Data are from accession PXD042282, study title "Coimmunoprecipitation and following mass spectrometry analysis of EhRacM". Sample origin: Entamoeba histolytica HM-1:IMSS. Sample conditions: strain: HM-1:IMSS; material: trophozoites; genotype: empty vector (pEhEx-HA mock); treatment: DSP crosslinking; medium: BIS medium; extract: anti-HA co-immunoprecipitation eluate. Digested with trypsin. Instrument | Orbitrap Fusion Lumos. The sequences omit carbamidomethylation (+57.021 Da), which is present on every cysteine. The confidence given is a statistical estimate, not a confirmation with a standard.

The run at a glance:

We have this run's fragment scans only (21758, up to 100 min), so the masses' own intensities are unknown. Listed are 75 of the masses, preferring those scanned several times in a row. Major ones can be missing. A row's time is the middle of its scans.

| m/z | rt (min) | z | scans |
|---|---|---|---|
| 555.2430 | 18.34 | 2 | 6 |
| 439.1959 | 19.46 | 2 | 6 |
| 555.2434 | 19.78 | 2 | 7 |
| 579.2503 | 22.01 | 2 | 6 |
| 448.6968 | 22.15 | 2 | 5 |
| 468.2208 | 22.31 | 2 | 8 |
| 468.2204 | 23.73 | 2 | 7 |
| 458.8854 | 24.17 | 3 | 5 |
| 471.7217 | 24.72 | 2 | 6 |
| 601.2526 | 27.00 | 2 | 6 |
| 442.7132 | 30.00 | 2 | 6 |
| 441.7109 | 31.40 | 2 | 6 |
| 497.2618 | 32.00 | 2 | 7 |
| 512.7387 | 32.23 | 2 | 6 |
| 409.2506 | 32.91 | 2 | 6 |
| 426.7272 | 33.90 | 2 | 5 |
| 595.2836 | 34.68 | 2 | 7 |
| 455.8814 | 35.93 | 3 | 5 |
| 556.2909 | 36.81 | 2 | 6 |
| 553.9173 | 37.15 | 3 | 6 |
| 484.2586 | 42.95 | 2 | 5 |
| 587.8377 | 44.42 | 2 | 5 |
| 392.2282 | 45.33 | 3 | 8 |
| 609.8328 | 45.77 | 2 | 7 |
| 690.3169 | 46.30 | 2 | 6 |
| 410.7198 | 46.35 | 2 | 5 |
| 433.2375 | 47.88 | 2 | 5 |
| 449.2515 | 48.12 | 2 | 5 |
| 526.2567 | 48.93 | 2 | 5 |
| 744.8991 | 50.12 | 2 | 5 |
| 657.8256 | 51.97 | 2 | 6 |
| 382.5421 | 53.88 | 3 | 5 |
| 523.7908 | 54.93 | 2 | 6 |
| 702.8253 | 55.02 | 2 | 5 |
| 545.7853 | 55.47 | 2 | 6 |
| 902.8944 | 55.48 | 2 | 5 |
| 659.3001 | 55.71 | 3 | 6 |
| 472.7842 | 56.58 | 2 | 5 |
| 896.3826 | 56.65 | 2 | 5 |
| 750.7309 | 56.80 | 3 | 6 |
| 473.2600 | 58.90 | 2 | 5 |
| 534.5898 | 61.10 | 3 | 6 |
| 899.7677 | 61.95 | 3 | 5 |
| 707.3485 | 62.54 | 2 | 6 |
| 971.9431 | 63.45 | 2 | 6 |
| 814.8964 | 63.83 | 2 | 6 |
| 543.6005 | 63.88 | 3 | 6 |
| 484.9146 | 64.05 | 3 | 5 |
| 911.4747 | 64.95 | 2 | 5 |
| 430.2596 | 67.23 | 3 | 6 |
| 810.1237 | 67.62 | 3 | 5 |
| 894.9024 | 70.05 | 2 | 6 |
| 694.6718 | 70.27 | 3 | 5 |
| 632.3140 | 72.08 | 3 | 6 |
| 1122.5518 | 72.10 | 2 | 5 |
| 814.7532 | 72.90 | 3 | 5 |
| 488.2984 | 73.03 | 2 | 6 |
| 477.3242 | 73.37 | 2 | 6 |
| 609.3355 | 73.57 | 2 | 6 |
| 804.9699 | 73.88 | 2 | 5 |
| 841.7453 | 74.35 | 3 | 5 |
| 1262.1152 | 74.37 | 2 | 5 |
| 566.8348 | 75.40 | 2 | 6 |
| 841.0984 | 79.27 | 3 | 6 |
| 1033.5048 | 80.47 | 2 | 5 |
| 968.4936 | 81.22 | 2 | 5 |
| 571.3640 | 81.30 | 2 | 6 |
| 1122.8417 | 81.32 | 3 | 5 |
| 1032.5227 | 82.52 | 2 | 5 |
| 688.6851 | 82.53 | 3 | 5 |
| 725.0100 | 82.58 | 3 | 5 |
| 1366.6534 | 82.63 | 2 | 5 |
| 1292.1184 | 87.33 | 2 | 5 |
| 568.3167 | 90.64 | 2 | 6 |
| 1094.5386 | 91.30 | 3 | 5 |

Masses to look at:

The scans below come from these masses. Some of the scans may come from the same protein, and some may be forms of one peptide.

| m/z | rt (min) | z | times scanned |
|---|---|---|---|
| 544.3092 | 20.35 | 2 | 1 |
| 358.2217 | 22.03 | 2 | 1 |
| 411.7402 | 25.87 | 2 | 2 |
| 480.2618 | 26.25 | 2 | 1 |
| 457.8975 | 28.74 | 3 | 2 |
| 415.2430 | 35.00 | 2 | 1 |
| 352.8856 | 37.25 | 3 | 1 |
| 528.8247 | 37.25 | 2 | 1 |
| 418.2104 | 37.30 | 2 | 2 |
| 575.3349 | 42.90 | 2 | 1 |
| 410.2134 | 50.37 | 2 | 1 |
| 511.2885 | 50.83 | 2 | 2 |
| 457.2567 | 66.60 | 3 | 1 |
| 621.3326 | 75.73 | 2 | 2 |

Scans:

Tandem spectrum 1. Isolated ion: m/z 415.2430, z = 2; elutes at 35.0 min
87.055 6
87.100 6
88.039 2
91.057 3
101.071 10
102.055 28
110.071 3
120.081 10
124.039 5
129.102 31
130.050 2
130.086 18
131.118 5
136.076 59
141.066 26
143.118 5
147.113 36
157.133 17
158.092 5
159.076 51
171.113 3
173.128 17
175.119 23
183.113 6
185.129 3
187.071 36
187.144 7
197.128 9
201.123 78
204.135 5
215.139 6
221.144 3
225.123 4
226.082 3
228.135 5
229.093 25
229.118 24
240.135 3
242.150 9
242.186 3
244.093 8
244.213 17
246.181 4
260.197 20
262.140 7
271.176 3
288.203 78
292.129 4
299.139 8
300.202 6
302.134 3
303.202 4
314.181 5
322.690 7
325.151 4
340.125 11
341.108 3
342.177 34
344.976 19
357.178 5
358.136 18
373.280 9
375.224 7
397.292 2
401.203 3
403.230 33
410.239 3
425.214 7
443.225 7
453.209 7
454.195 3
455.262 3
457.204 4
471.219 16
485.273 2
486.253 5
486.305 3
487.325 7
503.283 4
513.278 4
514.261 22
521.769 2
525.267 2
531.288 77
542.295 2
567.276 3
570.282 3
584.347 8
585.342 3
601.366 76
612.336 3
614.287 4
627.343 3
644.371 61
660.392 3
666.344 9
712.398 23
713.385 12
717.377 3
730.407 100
Suggested sequence: VENNLLK [firm]
Source protein: Large ribosomal subunit protein uL4 (RPL4, O15594)
Ions assigned:
m/z 730.407: y6
m/z 201.123: a2
m/z 601.366: y5
m/z 147.113: y1
m/z 342.177: internal NNL
m/z 129.102: y1-H2O
m/z 102.055: imm(E)
m/z 229.118: b2
m/z 712.398: y6-H2O
m/z 260.197: y2
m/z 358.136: internal ENN
m/z 130.086: y1-NH3
m/z 471.219: internal ENNL
m/z 713.385: y6-NH3
m/z 340.125: internal ENN-H2O
m/z 666.344: b6-NH3
m/z 373.280: y3
m/z 487.325: y4
m/z 87.055: imm(N)
m/z 325.151: b3-H2O
m/z 457.204: b4
m/z 455.262: internal NNLL
m/z 242.186: y2-H2O
m/z 570.282: b5
m/z 542.295: a5

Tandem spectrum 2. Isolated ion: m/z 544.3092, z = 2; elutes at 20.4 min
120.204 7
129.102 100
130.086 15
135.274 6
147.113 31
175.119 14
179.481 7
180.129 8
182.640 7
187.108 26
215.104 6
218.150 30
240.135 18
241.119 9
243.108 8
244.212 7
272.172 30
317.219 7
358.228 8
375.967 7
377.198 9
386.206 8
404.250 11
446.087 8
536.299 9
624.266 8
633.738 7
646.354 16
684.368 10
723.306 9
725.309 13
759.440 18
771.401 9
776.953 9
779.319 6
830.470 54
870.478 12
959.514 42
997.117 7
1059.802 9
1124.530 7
Suggested sequence: KEALNQSVAK [firm]
Source protein: Large ribosomal subunit protein uL4 (RPL4, O15594)
Ions assigned:
m/z 129.102: y1-H2O
m/z 830.470: y8
m/z 959.514: y9
m/z 147.113: y1
m/z 218.150: y2
m/z 187.108: internal SV
m/z 240.135: b2-H2O
m/z 759.440: y7
m/z 646.354: y6
m/z 130.086: y1-NH3
m/z 870.478: b8
m/z 404.250: y4
m/z 684.368: b6
m/z 377.198: b7-H2O++
m/z 771.401: b7
m/z 241.119: b2-NH3
m/z 243.108: internal NQ
m/z 386.206: b7++
m/z 317.219: y3

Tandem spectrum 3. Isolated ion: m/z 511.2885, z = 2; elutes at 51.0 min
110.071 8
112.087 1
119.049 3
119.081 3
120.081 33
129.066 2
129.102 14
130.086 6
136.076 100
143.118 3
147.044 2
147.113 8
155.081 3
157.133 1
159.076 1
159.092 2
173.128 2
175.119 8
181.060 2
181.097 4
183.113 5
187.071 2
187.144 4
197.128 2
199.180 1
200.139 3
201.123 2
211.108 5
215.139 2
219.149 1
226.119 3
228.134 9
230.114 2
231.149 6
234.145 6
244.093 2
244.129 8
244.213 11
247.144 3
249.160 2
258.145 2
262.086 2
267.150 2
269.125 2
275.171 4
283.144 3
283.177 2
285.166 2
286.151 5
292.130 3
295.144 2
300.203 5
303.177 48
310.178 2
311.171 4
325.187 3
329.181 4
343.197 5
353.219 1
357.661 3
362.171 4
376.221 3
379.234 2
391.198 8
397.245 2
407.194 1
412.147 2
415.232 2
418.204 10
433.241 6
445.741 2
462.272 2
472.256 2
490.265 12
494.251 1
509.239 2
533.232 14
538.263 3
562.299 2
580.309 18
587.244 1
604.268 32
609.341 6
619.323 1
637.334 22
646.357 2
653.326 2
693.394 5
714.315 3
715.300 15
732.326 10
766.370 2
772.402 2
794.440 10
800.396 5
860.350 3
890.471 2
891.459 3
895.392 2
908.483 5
Suggested sequence: LNTIFGTQK [firm]
Source protein: Large ribosomal subunit protein uL4 (RPL4, O15594)
Ions assigned:
m/z 120.081: imm(F)
m/z 580.309: y5
m/z 129.102: y1-H2O
m/z 794.440: y7
m/z 228.134: b2
m/z 147.113: y1
m/z 130.086: y1-NH3
m/z 433.241: y4
m/z 693.394: y6
m/z 908.483: y8
m/z 211.108: b2-NH3
m/z 311.171: b3-H2O
m/z 329.181: b3
m/z 275.171: y2
m/z 891.459: y8-NH3
m/z 376.221: y3
m/z 200.139: a2
m/z 562.299: y5-H2O
m/z 258.145: y2-NH3
m/z 415.232: y4-H2O
m/z 646.357: b6
m/z 890.471: y8-H2O
m/z 445.741: y8-H2O++
Looks chimeric with: KDVFFYQADDQR, charge 3, m/z 511.24; its peaks: y1 175.119, b2 244.129, y2 303.177, b3 343.197, y3 418.204, b4 490.265, y4 533.232, y5 604.268, b5 637.334, y6 732.326, b6 800.396, y7 895.392

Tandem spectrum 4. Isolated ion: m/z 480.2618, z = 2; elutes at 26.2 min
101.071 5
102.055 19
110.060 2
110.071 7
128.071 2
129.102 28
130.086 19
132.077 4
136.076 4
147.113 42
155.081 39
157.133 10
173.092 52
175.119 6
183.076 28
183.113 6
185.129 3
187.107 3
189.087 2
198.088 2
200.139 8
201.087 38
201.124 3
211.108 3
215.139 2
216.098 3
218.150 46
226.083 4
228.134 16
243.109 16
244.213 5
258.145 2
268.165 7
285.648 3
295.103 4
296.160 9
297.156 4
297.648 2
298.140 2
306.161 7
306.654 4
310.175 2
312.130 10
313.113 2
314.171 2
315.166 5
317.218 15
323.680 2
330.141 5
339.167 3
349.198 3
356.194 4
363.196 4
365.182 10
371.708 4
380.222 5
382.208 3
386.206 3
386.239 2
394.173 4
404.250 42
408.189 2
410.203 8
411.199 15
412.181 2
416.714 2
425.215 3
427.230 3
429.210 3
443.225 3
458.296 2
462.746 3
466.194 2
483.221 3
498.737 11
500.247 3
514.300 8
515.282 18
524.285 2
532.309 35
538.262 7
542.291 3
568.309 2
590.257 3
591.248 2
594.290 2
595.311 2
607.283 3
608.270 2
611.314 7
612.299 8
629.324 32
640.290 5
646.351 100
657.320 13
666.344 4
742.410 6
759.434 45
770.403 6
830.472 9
Against scan 2, this peptide measures about 128.09 Da lighter. The peaks in common include that scan's y1, y2, y3, y4, y6, y7 and y8.
Suggested sequence: EALNQSVAK [firm]
Source protein: Large ribosomal subunit protein uL4 (RPL4, O15594)
Ions assigned:
m/z 646.351: y6
m/z 173.092: a2
m/z 218.150: y2
m/z 759.434: y7
m/z 147.113: y1
m/z 404.250: y4
m/z 201.087: b2
m/z 532.309: y5
m/z 629.324: y6-NH3
m/z 183.076: b2-H2O
m/z 129.102: y1-H2O
m/z 102.055: a1
m/z 130.086: y1-NH3
m/z 515.282: y5-NH3
m/z 228.134: internal LN
m/z 243.109: internal NQ
m/z 317.218: y3
m/z 157.133: internal AL-CO
m/z 312.130: internal NQS-H2O
m/z 830.472: y8
m/z 296.160: b3-H2O
m/z 514.300: y5-H2O
m/z 410.203: b4-H2O
m/z 200.139: y2-H2O
m/z 538.262: b5-H2O
m/z 742.410: y7-NH3
m/z 101.071: imm(Q)
m/z 380.222: y7++
m/z 315.166: y6-NH3++
m/z 330.141: internal NQS
m/z 356.194: internal LNQ
m/z 371.708: y7-NH3++
m/z 185.129: internal AL
m/z 201.124: y2-NH3
m/z 216.098: internal QS
m/z 429.210: internal NQSV
m/z 187.107: internal SV
m/z 427.230: internal ALNQ
m/z 443.225: internal LNQS
m/z 386.206: internal QSVA
m/z 323.680: y6++
m/z 258.145: y5-NH3++
m/z 386.239: y4-H2O
m/z 198.088: internal QS-H2O
m/z 314.171: b3

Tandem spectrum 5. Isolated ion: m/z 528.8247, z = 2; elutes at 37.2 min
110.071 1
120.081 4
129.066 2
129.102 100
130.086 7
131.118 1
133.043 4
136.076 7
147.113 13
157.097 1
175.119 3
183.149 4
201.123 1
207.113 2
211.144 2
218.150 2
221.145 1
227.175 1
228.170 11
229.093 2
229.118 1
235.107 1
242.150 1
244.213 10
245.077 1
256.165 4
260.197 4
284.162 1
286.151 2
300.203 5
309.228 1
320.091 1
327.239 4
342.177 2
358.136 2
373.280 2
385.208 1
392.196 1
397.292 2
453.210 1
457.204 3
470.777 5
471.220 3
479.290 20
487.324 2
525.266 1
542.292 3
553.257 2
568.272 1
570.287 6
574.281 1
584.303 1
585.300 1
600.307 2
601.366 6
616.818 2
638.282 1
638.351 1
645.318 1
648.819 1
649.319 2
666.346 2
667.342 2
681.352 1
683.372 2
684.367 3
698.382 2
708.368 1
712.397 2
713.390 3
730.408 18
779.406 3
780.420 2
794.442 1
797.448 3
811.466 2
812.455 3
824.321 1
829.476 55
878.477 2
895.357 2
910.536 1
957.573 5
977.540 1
Compared with scan 1, this peptide measures about 227.16 Da heavier. Recurring here: scan 1's y1, y2, y3, y4, y5 and y6. Shifted by that mass: scan 1's b4 to 684.367 (b6 here), b5 to 797.448 (b7 here).
Suggested sequence: VKVENNLLK [firm]
Source protein: Large ribosomal subunit protein uL4 (RPL4, O15594)
Ions assigned:
m/z 129.102: y1-H2O
m/z 829.476: y7
m/z 479.290: y8++
m/z 730.408: y6
m/z 147.113: y1
m/z 228.170: b2
m/z 130.086: y1-NH3
m/z 601.366: y5
m/z 957.573: y8
m/z 470.777: y8-NH3++
m/z 260.197: y2
m/z 327.239: b3
m/z 457.204: internal VENN
m/z 471.220: internal ENNL
m/z 797.448: b7
m/z 684.367: b6
m/z 812.455: y7-NH3
m/z 811.466: y7-H2O
m/z 358.136: internal ENN
m/z 211.144: b2-NH3
m/z 780.420: b7-NH3
m/z 712.397: y6-H2O
m/z 342.177: internal NNL
m/z 487.324: y4
m/z 373.280: y3
m/z 667.342: b6-NH3
m/z 229.093: internal NN
m/z 309.228: b3-H2O
m/z 229.118: internal VE
m/z 227.175: internal LL
m/z 910.536: b8
m/z 201.123: internal VE-CO

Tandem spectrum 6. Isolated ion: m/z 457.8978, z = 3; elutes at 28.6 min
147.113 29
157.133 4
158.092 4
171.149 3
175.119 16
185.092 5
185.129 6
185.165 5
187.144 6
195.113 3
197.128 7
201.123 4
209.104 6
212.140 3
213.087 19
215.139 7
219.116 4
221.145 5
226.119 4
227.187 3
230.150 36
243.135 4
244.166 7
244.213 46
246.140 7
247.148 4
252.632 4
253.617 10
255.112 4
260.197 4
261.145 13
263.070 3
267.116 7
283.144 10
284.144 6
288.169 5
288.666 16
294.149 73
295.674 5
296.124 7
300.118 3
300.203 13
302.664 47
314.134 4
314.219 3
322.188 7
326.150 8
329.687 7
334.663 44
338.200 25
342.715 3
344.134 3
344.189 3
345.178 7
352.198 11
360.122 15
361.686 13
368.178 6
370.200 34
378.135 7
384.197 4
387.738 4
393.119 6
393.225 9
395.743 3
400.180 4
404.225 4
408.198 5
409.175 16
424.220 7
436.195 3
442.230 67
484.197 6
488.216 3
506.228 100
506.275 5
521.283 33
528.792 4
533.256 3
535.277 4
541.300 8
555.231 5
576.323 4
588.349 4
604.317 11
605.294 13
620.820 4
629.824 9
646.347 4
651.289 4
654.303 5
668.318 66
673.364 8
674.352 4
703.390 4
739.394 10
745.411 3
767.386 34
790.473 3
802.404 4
Suggested sequence: IAHAQM[Oxidation]VVPDM[Oxidation]K [firm]
Source protein: Large ribosomal subunit protein uL4 (RPL4, O15594)
Ions assigned:
m/z 506.228: y4
m/z 294.149: y2
m/z 442.230: y4-CH4SO
m/z 668.318: b6
m/z 334.663: b6++
m/z 230.150: y2-CH4SO
m/z 767.386: b7
m/z 521.283: b5
m/z 147.113: y1
m/z 213.087: internal PD
m/z 409.175: y3
m/z 360.122: internal PDM[Oxidation]
m/z 261.145: b5++
m/z 605.294: y5
m/z 604.317: b6-CH4SO
m/z 253.617: y4++
m/z 739.394: a7
m/z 393.225: b4
m/z 326.150: b6-NH3++
m/z 541.300: y5-CH4SO
m/z 322.188: b3
m/z 197.128: internal VP
m/z 345.178: y3-CH4SO
m/z 209.104: internal AH
m/z 185.129: b2
m/z 484.197: internal HAQM[Oxidation]
m/z 408.198: internal AHAQ
m/z 185.092: internal PD-CO
m/z 252.632: b5-NH3++
m/z 157.133: a2
m/z 651.289: b6-NH3
m/z 703.390: b7-CH4SO
m/z 384.197: b7++
m/z 488.216: y4-H2O
m/z 263.070: internal DM[Oxidation]

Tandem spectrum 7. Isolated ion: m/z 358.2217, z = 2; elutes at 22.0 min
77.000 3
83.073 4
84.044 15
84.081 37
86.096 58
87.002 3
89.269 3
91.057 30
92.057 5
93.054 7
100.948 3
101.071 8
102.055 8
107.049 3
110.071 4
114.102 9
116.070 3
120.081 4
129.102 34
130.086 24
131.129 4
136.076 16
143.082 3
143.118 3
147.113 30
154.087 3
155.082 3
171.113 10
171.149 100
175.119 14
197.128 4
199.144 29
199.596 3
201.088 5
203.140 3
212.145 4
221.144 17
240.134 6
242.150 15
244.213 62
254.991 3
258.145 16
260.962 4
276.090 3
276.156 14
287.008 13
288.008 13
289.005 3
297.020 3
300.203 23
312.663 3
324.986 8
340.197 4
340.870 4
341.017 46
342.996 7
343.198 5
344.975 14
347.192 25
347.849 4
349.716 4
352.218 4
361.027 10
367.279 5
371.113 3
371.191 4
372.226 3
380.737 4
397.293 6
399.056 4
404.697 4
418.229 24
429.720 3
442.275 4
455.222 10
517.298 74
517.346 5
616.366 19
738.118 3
Suggested sequence: VVVAAEK [firm]
Source protein: Large ribosomal subunit protein uL4 (RPL4, O15594)
Ions assigned:
m/z 171.149: a2
m/z 517.298: y5
m/z 84.081: imm(K-NH3)
m/z 129.102: y1-H2O
m/z 147.113: y1
m/z 199.144: b2
m/z 347.192: y3
m/z 130.086: y1-NH3
m/z 418.229: y4
m/z 616.366: y6
m/z 258.145: y2-H2O
m/z 84.044: imm(E-H2O)
m/z 242.150: internal VAA
m/z 276.156: y2
m/z 102.055: imm(E)
m/z 371.191: internal VAAE

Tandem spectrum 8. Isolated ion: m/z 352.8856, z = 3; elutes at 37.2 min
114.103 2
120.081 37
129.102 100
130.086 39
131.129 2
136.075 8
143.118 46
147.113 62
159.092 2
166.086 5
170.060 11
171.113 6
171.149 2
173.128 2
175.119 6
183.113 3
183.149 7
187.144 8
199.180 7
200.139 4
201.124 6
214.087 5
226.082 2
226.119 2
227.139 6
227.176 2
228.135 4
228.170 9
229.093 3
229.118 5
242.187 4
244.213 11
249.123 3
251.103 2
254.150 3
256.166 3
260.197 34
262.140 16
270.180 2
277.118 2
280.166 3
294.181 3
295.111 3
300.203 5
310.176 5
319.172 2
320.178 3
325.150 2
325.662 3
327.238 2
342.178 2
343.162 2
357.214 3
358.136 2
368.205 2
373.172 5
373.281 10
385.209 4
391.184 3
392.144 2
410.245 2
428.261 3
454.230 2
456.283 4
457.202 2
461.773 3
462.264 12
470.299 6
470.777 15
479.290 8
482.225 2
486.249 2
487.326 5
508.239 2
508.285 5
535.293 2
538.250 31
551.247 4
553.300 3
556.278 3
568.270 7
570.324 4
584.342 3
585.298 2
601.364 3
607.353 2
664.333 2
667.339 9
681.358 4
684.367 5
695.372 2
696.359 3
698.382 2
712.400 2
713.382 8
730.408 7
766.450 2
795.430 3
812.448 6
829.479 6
Same neutral mass as scan 5, in a different charge state and at about the same time. Shared peaks include scan 5's y1, y2, y3, y4, y5, y6, y7 and y8++.
Suggested sequence: VKVENNLLK [firm]
Source protein: Large ribosomal subunit protein uL4 (RPL4, O15594)
Ions assigned:
m/z 129.102: y1-H2O
m/z 147.113: y1
m/z 130.086: y1-NH3
m/z 260.197: y2
m/z 470.777: y8-NH3++
m/z 373.281: y3
m/z 667.339: b6-NH3
m/z 228.170: b2
m/z 187.144: y3++
m/z 713.382: y6-NH3
m/z 479.290: y8++
m/z 730.408: y6
m/z 829.479: y7
m/z 812.448: y7-NH3
m/z 470.299: y4-NH3
m/z 487.326: y4
m/z 684.367: b6
m/z 242.187: y2-H2O
m/z 456.283: b4
m/z 570.324: b5
m/z 357.214: internal KVE
m/z 584.342: y5-NH3
m/z 553.300: b5-NH3
m/z 601.364: y5
m/z 327.238: b3
m/z 342.178: internal NNL
m/z 343.162: internal VEN
m/z 712.400: y6-H2O
m/z 358.136: internal ENN
m/z 457.202: internal VENN
m/z 325.150: internal VEN-H2O

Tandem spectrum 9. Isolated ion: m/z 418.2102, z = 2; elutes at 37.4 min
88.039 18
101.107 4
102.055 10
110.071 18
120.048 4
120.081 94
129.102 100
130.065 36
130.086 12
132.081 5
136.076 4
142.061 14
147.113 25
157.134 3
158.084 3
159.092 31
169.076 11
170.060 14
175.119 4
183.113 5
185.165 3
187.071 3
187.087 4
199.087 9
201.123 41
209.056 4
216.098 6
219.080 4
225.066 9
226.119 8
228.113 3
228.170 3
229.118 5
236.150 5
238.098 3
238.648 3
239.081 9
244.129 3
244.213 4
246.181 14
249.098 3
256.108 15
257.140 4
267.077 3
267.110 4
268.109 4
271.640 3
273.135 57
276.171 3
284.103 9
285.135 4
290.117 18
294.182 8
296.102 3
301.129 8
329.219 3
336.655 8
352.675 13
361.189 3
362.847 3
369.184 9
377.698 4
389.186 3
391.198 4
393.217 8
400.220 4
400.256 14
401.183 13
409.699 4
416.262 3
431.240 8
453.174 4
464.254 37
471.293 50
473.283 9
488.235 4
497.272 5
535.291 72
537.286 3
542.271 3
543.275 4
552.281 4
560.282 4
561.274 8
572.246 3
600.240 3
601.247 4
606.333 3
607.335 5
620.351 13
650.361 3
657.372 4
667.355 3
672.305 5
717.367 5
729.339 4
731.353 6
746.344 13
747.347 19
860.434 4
Suggested sequence: NWAAM[Oxidation]VK [firm]
Source protein: Large ribosomal subunit protein uL4 (RPL4, O15594)
Ions assigned:
m/z 129.102: y1-H2O
m/z 535.291: y5
m/z 273.135: a2
m/z 471.293: y5-CH4SO
m/z 464.254: y4
m/z 159.092: imm(W)
m/z 147.113: y1
m/z 290.117: internal AAM[Oxidation]
m/z 400.256: y4-CH4SO
m/z 246.181: y2
m/z 352.675: y6-NH3++
m/z 130.086: y1-NH3
m/z 284.103: b2-NH3
m/z 301.129: b2
m/z 393.217: y3
m/z 657.372: y6-CH4SO
m/z 409.699: precursor-NH3++
m/z 101.107: imm(K)
m/z 329.219: y3-CH4SO
m/z 389.186: internal AAM[Oxidation]V
m/z 361.189: y6++
m/z 228.170: y2-H2O

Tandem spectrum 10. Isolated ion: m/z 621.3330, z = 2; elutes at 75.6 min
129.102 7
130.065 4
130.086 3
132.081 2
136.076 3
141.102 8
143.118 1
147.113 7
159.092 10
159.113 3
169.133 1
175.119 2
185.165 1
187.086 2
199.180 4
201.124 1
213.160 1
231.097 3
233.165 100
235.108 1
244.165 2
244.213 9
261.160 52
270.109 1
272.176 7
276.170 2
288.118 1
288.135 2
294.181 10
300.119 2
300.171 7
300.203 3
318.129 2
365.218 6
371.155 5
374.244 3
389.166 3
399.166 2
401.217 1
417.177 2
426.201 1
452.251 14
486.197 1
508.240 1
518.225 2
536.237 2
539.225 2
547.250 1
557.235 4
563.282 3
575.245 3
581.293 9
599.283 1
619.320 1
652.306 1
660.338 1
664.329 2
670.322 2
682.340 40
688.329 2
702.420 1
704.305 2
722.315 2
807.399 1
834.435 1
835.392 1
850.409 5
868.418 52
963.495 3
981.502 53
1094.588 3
Suggested sequence: FIIWTESAFK [firm]
Source protein: Large ribosomal subunit protein uL4 (RPL4, O15594)
Ions assigned:
m/z 233.165: a2
m/z 981.502: y8
m/z 261.160: b2
m/z 868.418: y7
m/z 682.340: y6
m/z 452.251: y4
m/z 159.092: imm(W)
m/z 294.181: y2
m/z 581.293: y5
m/z 129.102: y1-H2O
m/z 272.176: internal IW-CO
m/z 147.113: y1
m/z 300.171: internal IW
m/z 365.218: y3
m/z 850.409: y7-H2O
m/z 130.086: y1-NH3
m/z 374.244: b3
m/z 231.097: internal TE
m/z 963.495: y8-H2O
m/z 1094.588: y9
m/z 563.282: y5-H2O
m/z 389.166: internal TESA
m/z 288.135: internal WT
m/z 300.119: internal TES-H2O
m/z 417.177: internal WTE
m/z 664.329: y6-H2O
m/z 318.129: internal TES
m/z 276.170: y2-H2O
m/z 399.166: internal WTE-H2O
m/z 401.217: internal IWT
m/z 426.201: y7-NH3++
m/z 288.118: internal ESA
m/z 270.109: internal ESA-H2O

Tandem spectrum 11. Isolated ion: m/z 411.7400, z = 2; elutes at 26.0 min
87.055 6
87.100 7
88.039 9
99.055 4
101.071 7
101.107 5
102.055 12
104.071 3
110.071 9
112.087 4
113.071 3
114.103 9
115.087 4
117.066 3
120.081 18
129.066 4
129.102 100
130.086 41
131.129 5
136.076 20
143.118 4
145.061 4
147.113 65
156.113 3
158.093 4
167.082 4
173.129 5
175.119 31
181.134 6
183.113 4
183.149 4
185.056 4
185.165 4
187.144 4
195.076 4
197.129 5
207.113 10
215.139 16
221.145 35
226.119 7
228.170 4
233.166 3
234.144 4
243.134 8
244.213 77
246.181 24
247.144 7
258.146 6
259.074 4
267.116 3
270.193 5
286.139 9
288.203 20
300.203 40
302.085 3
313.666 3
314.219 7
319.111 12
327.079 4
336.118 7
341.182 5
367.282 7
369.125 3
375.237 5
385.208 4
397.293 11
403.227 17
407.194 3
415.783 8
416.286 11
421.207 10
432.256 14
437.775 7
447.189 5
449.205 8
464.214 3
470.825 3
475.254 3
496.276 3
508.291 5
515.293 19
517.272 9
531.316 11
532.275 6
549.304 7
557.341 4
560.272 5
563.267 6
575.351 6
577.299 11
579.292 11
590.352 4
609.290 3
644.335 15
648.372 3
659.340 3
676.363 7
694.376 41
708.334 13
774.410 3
Suggested sequence: KYDGIVK [firm]
Source protein: Large ribosomal subunit protein uL4 (RPL4, O15594)
Ions assigned:
m/z 129.102: y1-H2O
m/z 147.113: y1
m/z 694.376: y6
m/z 130.086: y1-NH3
m/z 246.181: y2
m/z 136.076: imm(Y)
m/z 403.227: precursor-NH3++
m/z 531.316: y5
m/z 577.299: b5
m/z 416.286: y4
m/z 286.139: internal DGI
m/z 88.039: imm(D)
m/z 449.205: internal YDGI
m/z 336.118: internal YDG
m/z 676.363: b6
m/z 549.304: a5
m/z 560.272: b5-NH3
m/z 447.189: b4-NH3
m/z 101.107: a1
m/z 385.208: internal DGIV
m/z 228.170: y2-H2O
m/z 407.194: b3
m/z 648.372: a6
m/z 464.214: b4
m/z 659.340: b6-NH3

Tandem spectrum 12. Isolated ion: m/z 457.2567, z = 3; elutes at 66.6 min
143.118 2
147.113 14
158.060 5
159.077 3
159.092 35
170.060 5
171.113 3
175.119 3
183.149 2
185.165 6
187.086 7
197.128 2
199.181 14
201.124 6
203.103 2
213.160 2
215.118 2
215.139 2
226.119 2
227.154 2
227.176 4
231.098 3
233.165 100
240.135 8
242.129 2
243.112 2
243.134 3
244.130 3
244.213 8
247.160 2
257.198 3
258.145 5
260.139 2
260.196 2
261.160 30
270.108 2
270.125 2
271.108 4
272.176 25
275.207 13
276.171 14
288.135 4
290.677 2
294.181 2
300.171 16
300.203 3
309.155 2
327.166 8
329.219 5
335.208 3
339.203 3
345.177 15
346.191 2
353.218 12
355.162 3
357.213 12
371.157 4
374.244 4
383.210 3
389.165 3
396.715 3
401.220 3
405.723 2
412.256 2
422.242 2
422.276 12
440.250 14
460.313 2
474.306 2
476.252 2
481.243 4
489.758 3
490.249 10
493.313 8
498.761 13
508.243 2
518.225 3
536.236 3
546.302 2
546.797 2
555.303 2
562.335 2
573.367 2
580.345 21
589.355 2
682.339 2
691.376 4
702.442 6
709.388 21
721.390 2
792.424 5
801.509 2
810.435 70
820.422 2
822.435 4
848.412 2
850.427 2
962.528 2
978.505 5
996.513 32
Relative to scan 10, this peptide measures about 128.10 Da heavier. Shared peaks include scan 10's b2, b3 and y1. Moved by the same mass: that scan's y2 to 422.276 (y3 here), y3 to 493.313 (y4 here), y4 to 580.345 (y5 here), y5 to 709.388 (y6 here), y6 to 810.435 (y7 here).
Suggested sequence: FIIWTESAFKK [firm]
Source protein: Large ribosomal subunit protein uL4 (RPL4, O15594)
Ions assigned:
m/z 233.165: a2
m/z 810.435: y7
m/z 159.092: imm(W)
m/z 996.513: y8
m/z 261.160: b2
m/z 272.176: internal IW-CO
m/z 709.388: y6
m/z 580.345: y5
m/z 300.171: internal IW
m/z 147.113: y1
m/z 276.171: internal FK
m/z 199.181: internal II-CO
m/z 275.207: y2
m/z 498.761: y8++
m/z 422.276: y3
m/z 490.249: y8-NH3++
m/z 493.313: y4
m/z 978.505: y8-H2O
m/z 792.424: y7-H2O
m/z 227.176: internal II
m/z 288.135: internal WT
m/z 374.244: b3
m/z 691.376: y6-H2O
m/z 231.098: internal TE
m/z 257.198: y2-H2O
m/z 401.220: internal IWT
m/z 489.758: y8-H2O++
m/z 159.077: internal SA
m/z 389.165: internal TESA
m/z 396.715: y7-H2O++
m/z 383.210: internal IWT-H2O
m/z 555.303: y9++
m/z 247.160: y4++
m/z 203.103: internal TE-CO
m/z 260.139: internal WT-CO
m/z 290.677: y5++
m/z 346.191: y6-H2O++
m/z 562.335: y5-H2O
m/z 270.125: internal WT-H2O
m/z 546.302: y9-H2O++
m/z 405.723: y7++

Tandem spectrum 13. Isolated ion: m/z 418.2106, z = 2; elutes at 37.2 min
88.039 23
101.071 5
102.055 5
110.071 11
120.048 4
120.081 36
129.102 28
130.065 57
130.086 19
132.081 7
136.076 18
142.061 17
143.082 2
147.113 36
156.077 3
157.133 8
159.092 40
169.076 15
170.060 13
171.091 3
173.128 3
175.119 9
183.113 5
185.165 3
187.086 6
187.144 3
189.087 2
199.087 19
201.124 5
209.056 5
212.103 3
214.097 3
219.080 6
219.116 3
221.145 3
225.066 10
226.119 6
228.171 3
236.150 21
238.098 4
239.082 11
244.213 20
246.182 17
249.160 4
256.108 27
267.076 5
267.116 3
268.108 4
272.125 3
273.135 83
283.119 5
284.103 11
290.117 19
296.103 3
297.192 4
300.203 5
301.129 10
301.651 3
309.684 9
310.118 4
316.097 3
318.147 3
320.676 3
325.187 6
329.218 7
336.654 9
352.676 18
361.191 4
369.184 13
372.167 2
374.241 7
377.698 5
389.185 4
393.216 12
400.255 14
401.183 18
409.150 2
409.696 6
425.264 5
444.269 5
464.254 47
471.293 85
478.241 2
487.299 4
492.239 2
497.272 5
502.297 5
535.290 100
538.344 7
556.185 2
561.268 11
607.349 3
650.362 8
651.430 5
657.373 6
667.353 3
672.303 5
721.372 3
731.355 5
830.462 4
The same precursor as scan 9 and at about the same time. Recurring here: scan 9's b2, y1, y2, y3, y4, y5 and y6++.
Suggested sequence: NWAAM[Oxidation]VK [firm]
Source protein: Large ribosomal subunit protein uL4 (RPL4, O15594)
Ions assigned:
m/z 535.290: y5
m/z 471.293: y5-CH4SO
m/z 273.135: a2
m/z 464.254: y4
m/z 159.092: imm(W)
m/z 147.113: y1
m/z 129.102: y1-H2O
m/z 290.117: internal AAM[Oxidation]
m/z 130.086: y1-NH3
m/z 352.676: y6-NH3++
m/z 246.182: y2
m/z 400.255: y4-CH4SO
m/z 393.216: y3
m/z 284.103: b2-NH3
m/z 301.129: b2
m/z 329.218: y3-CH4SO
m/z 409.696: precursor-NH3++
m/z 657.373: y6-CH4SO
m/z 283.119: b2-H2O
m/z 361.191: y6++
m/z 389.185: internal AAM[Oxidation]V
m/z 228.171: y2-H2O
m/z 318.147: internal AM[Oxidation]V
m/z 721.372: y6
m/z 372.167: b3

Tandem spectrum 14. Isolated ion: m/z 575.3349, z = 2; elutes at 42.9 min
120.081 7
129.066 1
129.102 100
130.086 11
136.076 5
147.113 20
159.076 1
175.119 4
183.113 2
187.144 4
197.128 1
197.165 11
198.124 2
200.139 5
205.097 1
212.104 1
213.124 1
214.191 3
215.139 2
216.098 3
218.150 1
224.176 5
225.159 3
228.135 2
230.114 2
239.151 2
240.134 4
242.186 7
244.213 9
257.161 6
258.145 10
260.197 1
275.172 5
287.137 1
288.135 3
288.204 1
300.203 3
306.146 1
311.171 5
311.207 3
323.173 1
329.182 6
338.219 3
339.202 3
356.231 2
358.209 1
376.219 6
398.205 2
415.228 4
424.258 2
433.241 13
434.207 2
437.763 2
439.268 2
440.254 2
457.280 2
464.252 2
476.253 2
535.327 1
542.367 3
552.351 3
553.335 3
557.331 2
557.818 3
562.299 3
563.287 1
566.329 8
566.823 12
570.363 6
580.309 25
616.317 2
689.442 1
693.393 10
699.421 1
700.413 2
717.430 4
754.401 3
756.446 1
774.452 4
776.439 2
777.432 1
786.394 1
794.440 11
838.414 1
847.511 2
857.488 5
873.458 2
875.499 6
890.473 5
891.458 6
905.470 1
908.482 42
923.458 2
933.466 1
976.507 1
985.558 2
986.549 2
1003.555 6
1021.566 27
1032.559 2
Relative to scan 3, the neutral mass is about 128.09 Da heavier. Shared peaks include scan 3's y1, y2, y3, y4, y5, y6, y7 and y8. Shifted by that mass: that scan's b2 to 356.231 (b3 here), b3 to 457.280 (b4 here), b6 to 774.452 (b7 here).
Suggested sequence: KLNTIFGTQK [firm]
Source protein: Large ribosomal subunit protein uL4 (RPL4, O15594)
Ions assigned:
m/z 129.102: y1-H2O
m/z 908.482: y8
m/z 1021.566: y9
m/z 580.309: y5
m/z 147.113: y1
m/z 433.241: y4
m/z 566.823: precursor-NH3++
m/z 794.440: y7
m/z 130.086: y1-NH3
m/z 693.393: y6
m/z 258.145: y2-NH3
m/z 566.329: precursor-H2O++
m/z 242.186: b2
m/z 120.081: imm(F)
m/z 875.499: b8
m/z 329.182: internal LNT
m/z 376.219: y3
m/z 891.458: y8-NH3
m/z 257.161: y2-H2O
m/z 1003.555: b9
m/z 570.363: b5
m/z 224.176: b2-H2O
m/z 200.139: internal LN-CO
m/z 311.171: internal LNT-H2O
m/z 890.473: y8-H2O
m/z 275.172: y2
m/z 857.488: b8-H2O
m/z 774.452: b7
m/z 415.228: y4-H2O
m/z 717.430: b6
m/z 187.144: internal TI-CO
m/z 552.351: b5-H2O
m/z 288.135: internal FGT-H2O
m/z 562.299: y5-H2O
m/z 338.219: b3-H2O
m/z 542.367: a5
m/z 225.159: b2-NH3
m/z 214.191: a2
m/z 339.202: b3-NH3
m/z 553.335: b5-NH3
m/z 216.098: internal NT
m/z 356.231: b3
m/z 476.253: internal NTIF
m/z 439.268: b4-H2O
m/z 215.139: internal TI
m/z 434.207: internal FGTQ
m/z 230.114: internal TQ
m/z 457.280: b4
m/z 228.135: internal LN
m/z 440.254: b4-NH3
m/z 159.076: internal GT
m/z 212.104: internal TQ-H2O
m/z 197.128: internal TI-H2O
m/z 699.421: b6-H2O
m/z 287.137: internal GTQ
m/z 563.287: y5-NH3
m/z 358.209: y3-H2O
m/z 205.097: internal FG
m/z 306.146: internal FGT
m/z 756.446: b7-H2O

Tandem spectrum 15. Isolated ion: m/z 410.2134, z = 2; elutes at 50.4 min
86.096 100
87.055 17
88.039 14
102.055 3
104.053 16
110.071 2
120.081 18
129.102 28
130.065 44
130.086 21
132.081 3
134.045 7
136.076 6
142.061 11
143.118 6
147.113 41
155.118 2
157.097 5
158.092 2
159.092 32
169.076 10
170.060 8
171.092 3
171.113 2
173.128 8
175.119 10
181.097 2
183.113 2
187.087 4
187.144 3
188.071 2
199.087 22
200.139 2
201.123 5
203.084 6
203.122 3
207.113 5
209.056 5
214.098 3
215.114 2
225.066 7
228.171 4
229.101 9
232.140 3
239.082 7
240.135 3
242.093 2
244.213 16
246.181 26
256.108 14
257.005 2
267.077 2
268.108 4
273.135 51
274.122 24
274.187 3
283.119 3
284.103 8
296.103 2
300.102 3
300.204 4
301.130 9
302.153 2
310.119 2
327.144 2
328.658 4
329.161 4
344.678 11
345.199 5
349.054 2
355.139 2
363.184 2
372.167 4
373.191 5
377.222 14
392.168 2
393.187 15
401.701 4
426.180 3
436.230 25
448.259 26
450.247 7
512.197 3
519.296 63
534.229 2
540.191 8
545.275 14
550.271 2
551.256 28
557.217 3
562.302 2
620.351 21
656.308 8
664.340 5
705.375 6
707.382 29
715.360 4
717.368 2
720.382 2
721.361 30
Against scan 9, this peptide measures about 15.99 Da lighter. The peaks in common include that scan's b2, y1 and y2. Moved by the same mass: scan 9's y3 to 377.222, y4 to 448.259, y5 to 519.296.
Suggested sequence: NWAAMVK [firm]
Source protein: Large ribosomal subunit protein uL4 (RPL4, O15594)
Ions assigned:
m/z 519.296: y5
m/z 273.135: a2
m/z 147.113: y1
m/z 159.092: imm(W)
m/z 129.102: y1-H2O
m/z 246.181: y2
m/z 448.259: y4
m/z 274.122: internal AAM
m/z 130.086: y1-NH3
m/z 87.055: a1
m/z 104.053: imm(M)
m/z 377.222: y3
m/z 344.678: y6-NH3++
m/z 301.130: b2
m/z 284.103: b2-NH3
m/z 705.375: y6
m/z 373.191: internal AAMV
m/z 329.161: internal WAA
m/z 401.701: precursor-NH3++
m/z 372.167: b3
m/z 228.171: y2-H2O
m/z 283.119: b2-H2O
m/z 426.180: b4-NH3
m/z 557.217: b5-NH3
m/z 302.153: internal AMV
m/z 355.139: b3-NH3

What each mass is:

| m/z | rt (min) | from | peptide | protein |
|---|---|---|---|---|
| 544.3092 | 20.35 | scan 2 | KEALNQSVAK | RPL4 |
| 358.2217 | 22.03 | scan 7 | VVVAAEK | RPL4 |
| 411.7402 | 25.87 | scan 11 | KYDGIVK | RPL4 |
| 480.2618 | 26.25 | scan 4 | EALNQSVAK | RPL4 |
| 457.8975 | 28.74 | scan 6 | IAHAQM[Oxidation]VVPDM[Oxidation]K | RPL4 |
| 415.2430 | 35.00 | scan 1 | VENNLLK | RPL4 |
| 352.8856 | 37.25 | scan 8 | VKVENNLLK | RPL4 |
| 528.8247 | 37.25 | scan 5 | VKVENNLLK | RPL4 |
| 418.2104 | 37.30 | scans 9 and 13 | NWAAM[Oxidation]VK | RPL4 |
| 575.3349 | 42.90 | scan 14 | KLNTIFGTQK | RPL4 |
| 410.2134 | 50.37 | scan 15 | NWAAMVK | RPL4 |
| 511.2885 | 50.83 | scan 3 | LNTIFGTQK | RPL4 |
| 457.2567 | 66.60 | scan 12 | FIIWTESAFKK | RPL4 |
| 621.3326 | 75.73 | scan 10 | FIIWTESAFK | RPL4 |

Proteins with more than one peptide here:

- Scans 1, 2, 3, 4, 5, 6, 7, 8, 9, 10, 11, 12, 13, 14 and 15: 12 peptides of Large ribosomal subunit protein uL4 (RPL4, O15594). These scans cover residues 251-270, 281-292, 294-300, 322-328, 366-375, 390-398 and 413-419 of its 431 residues.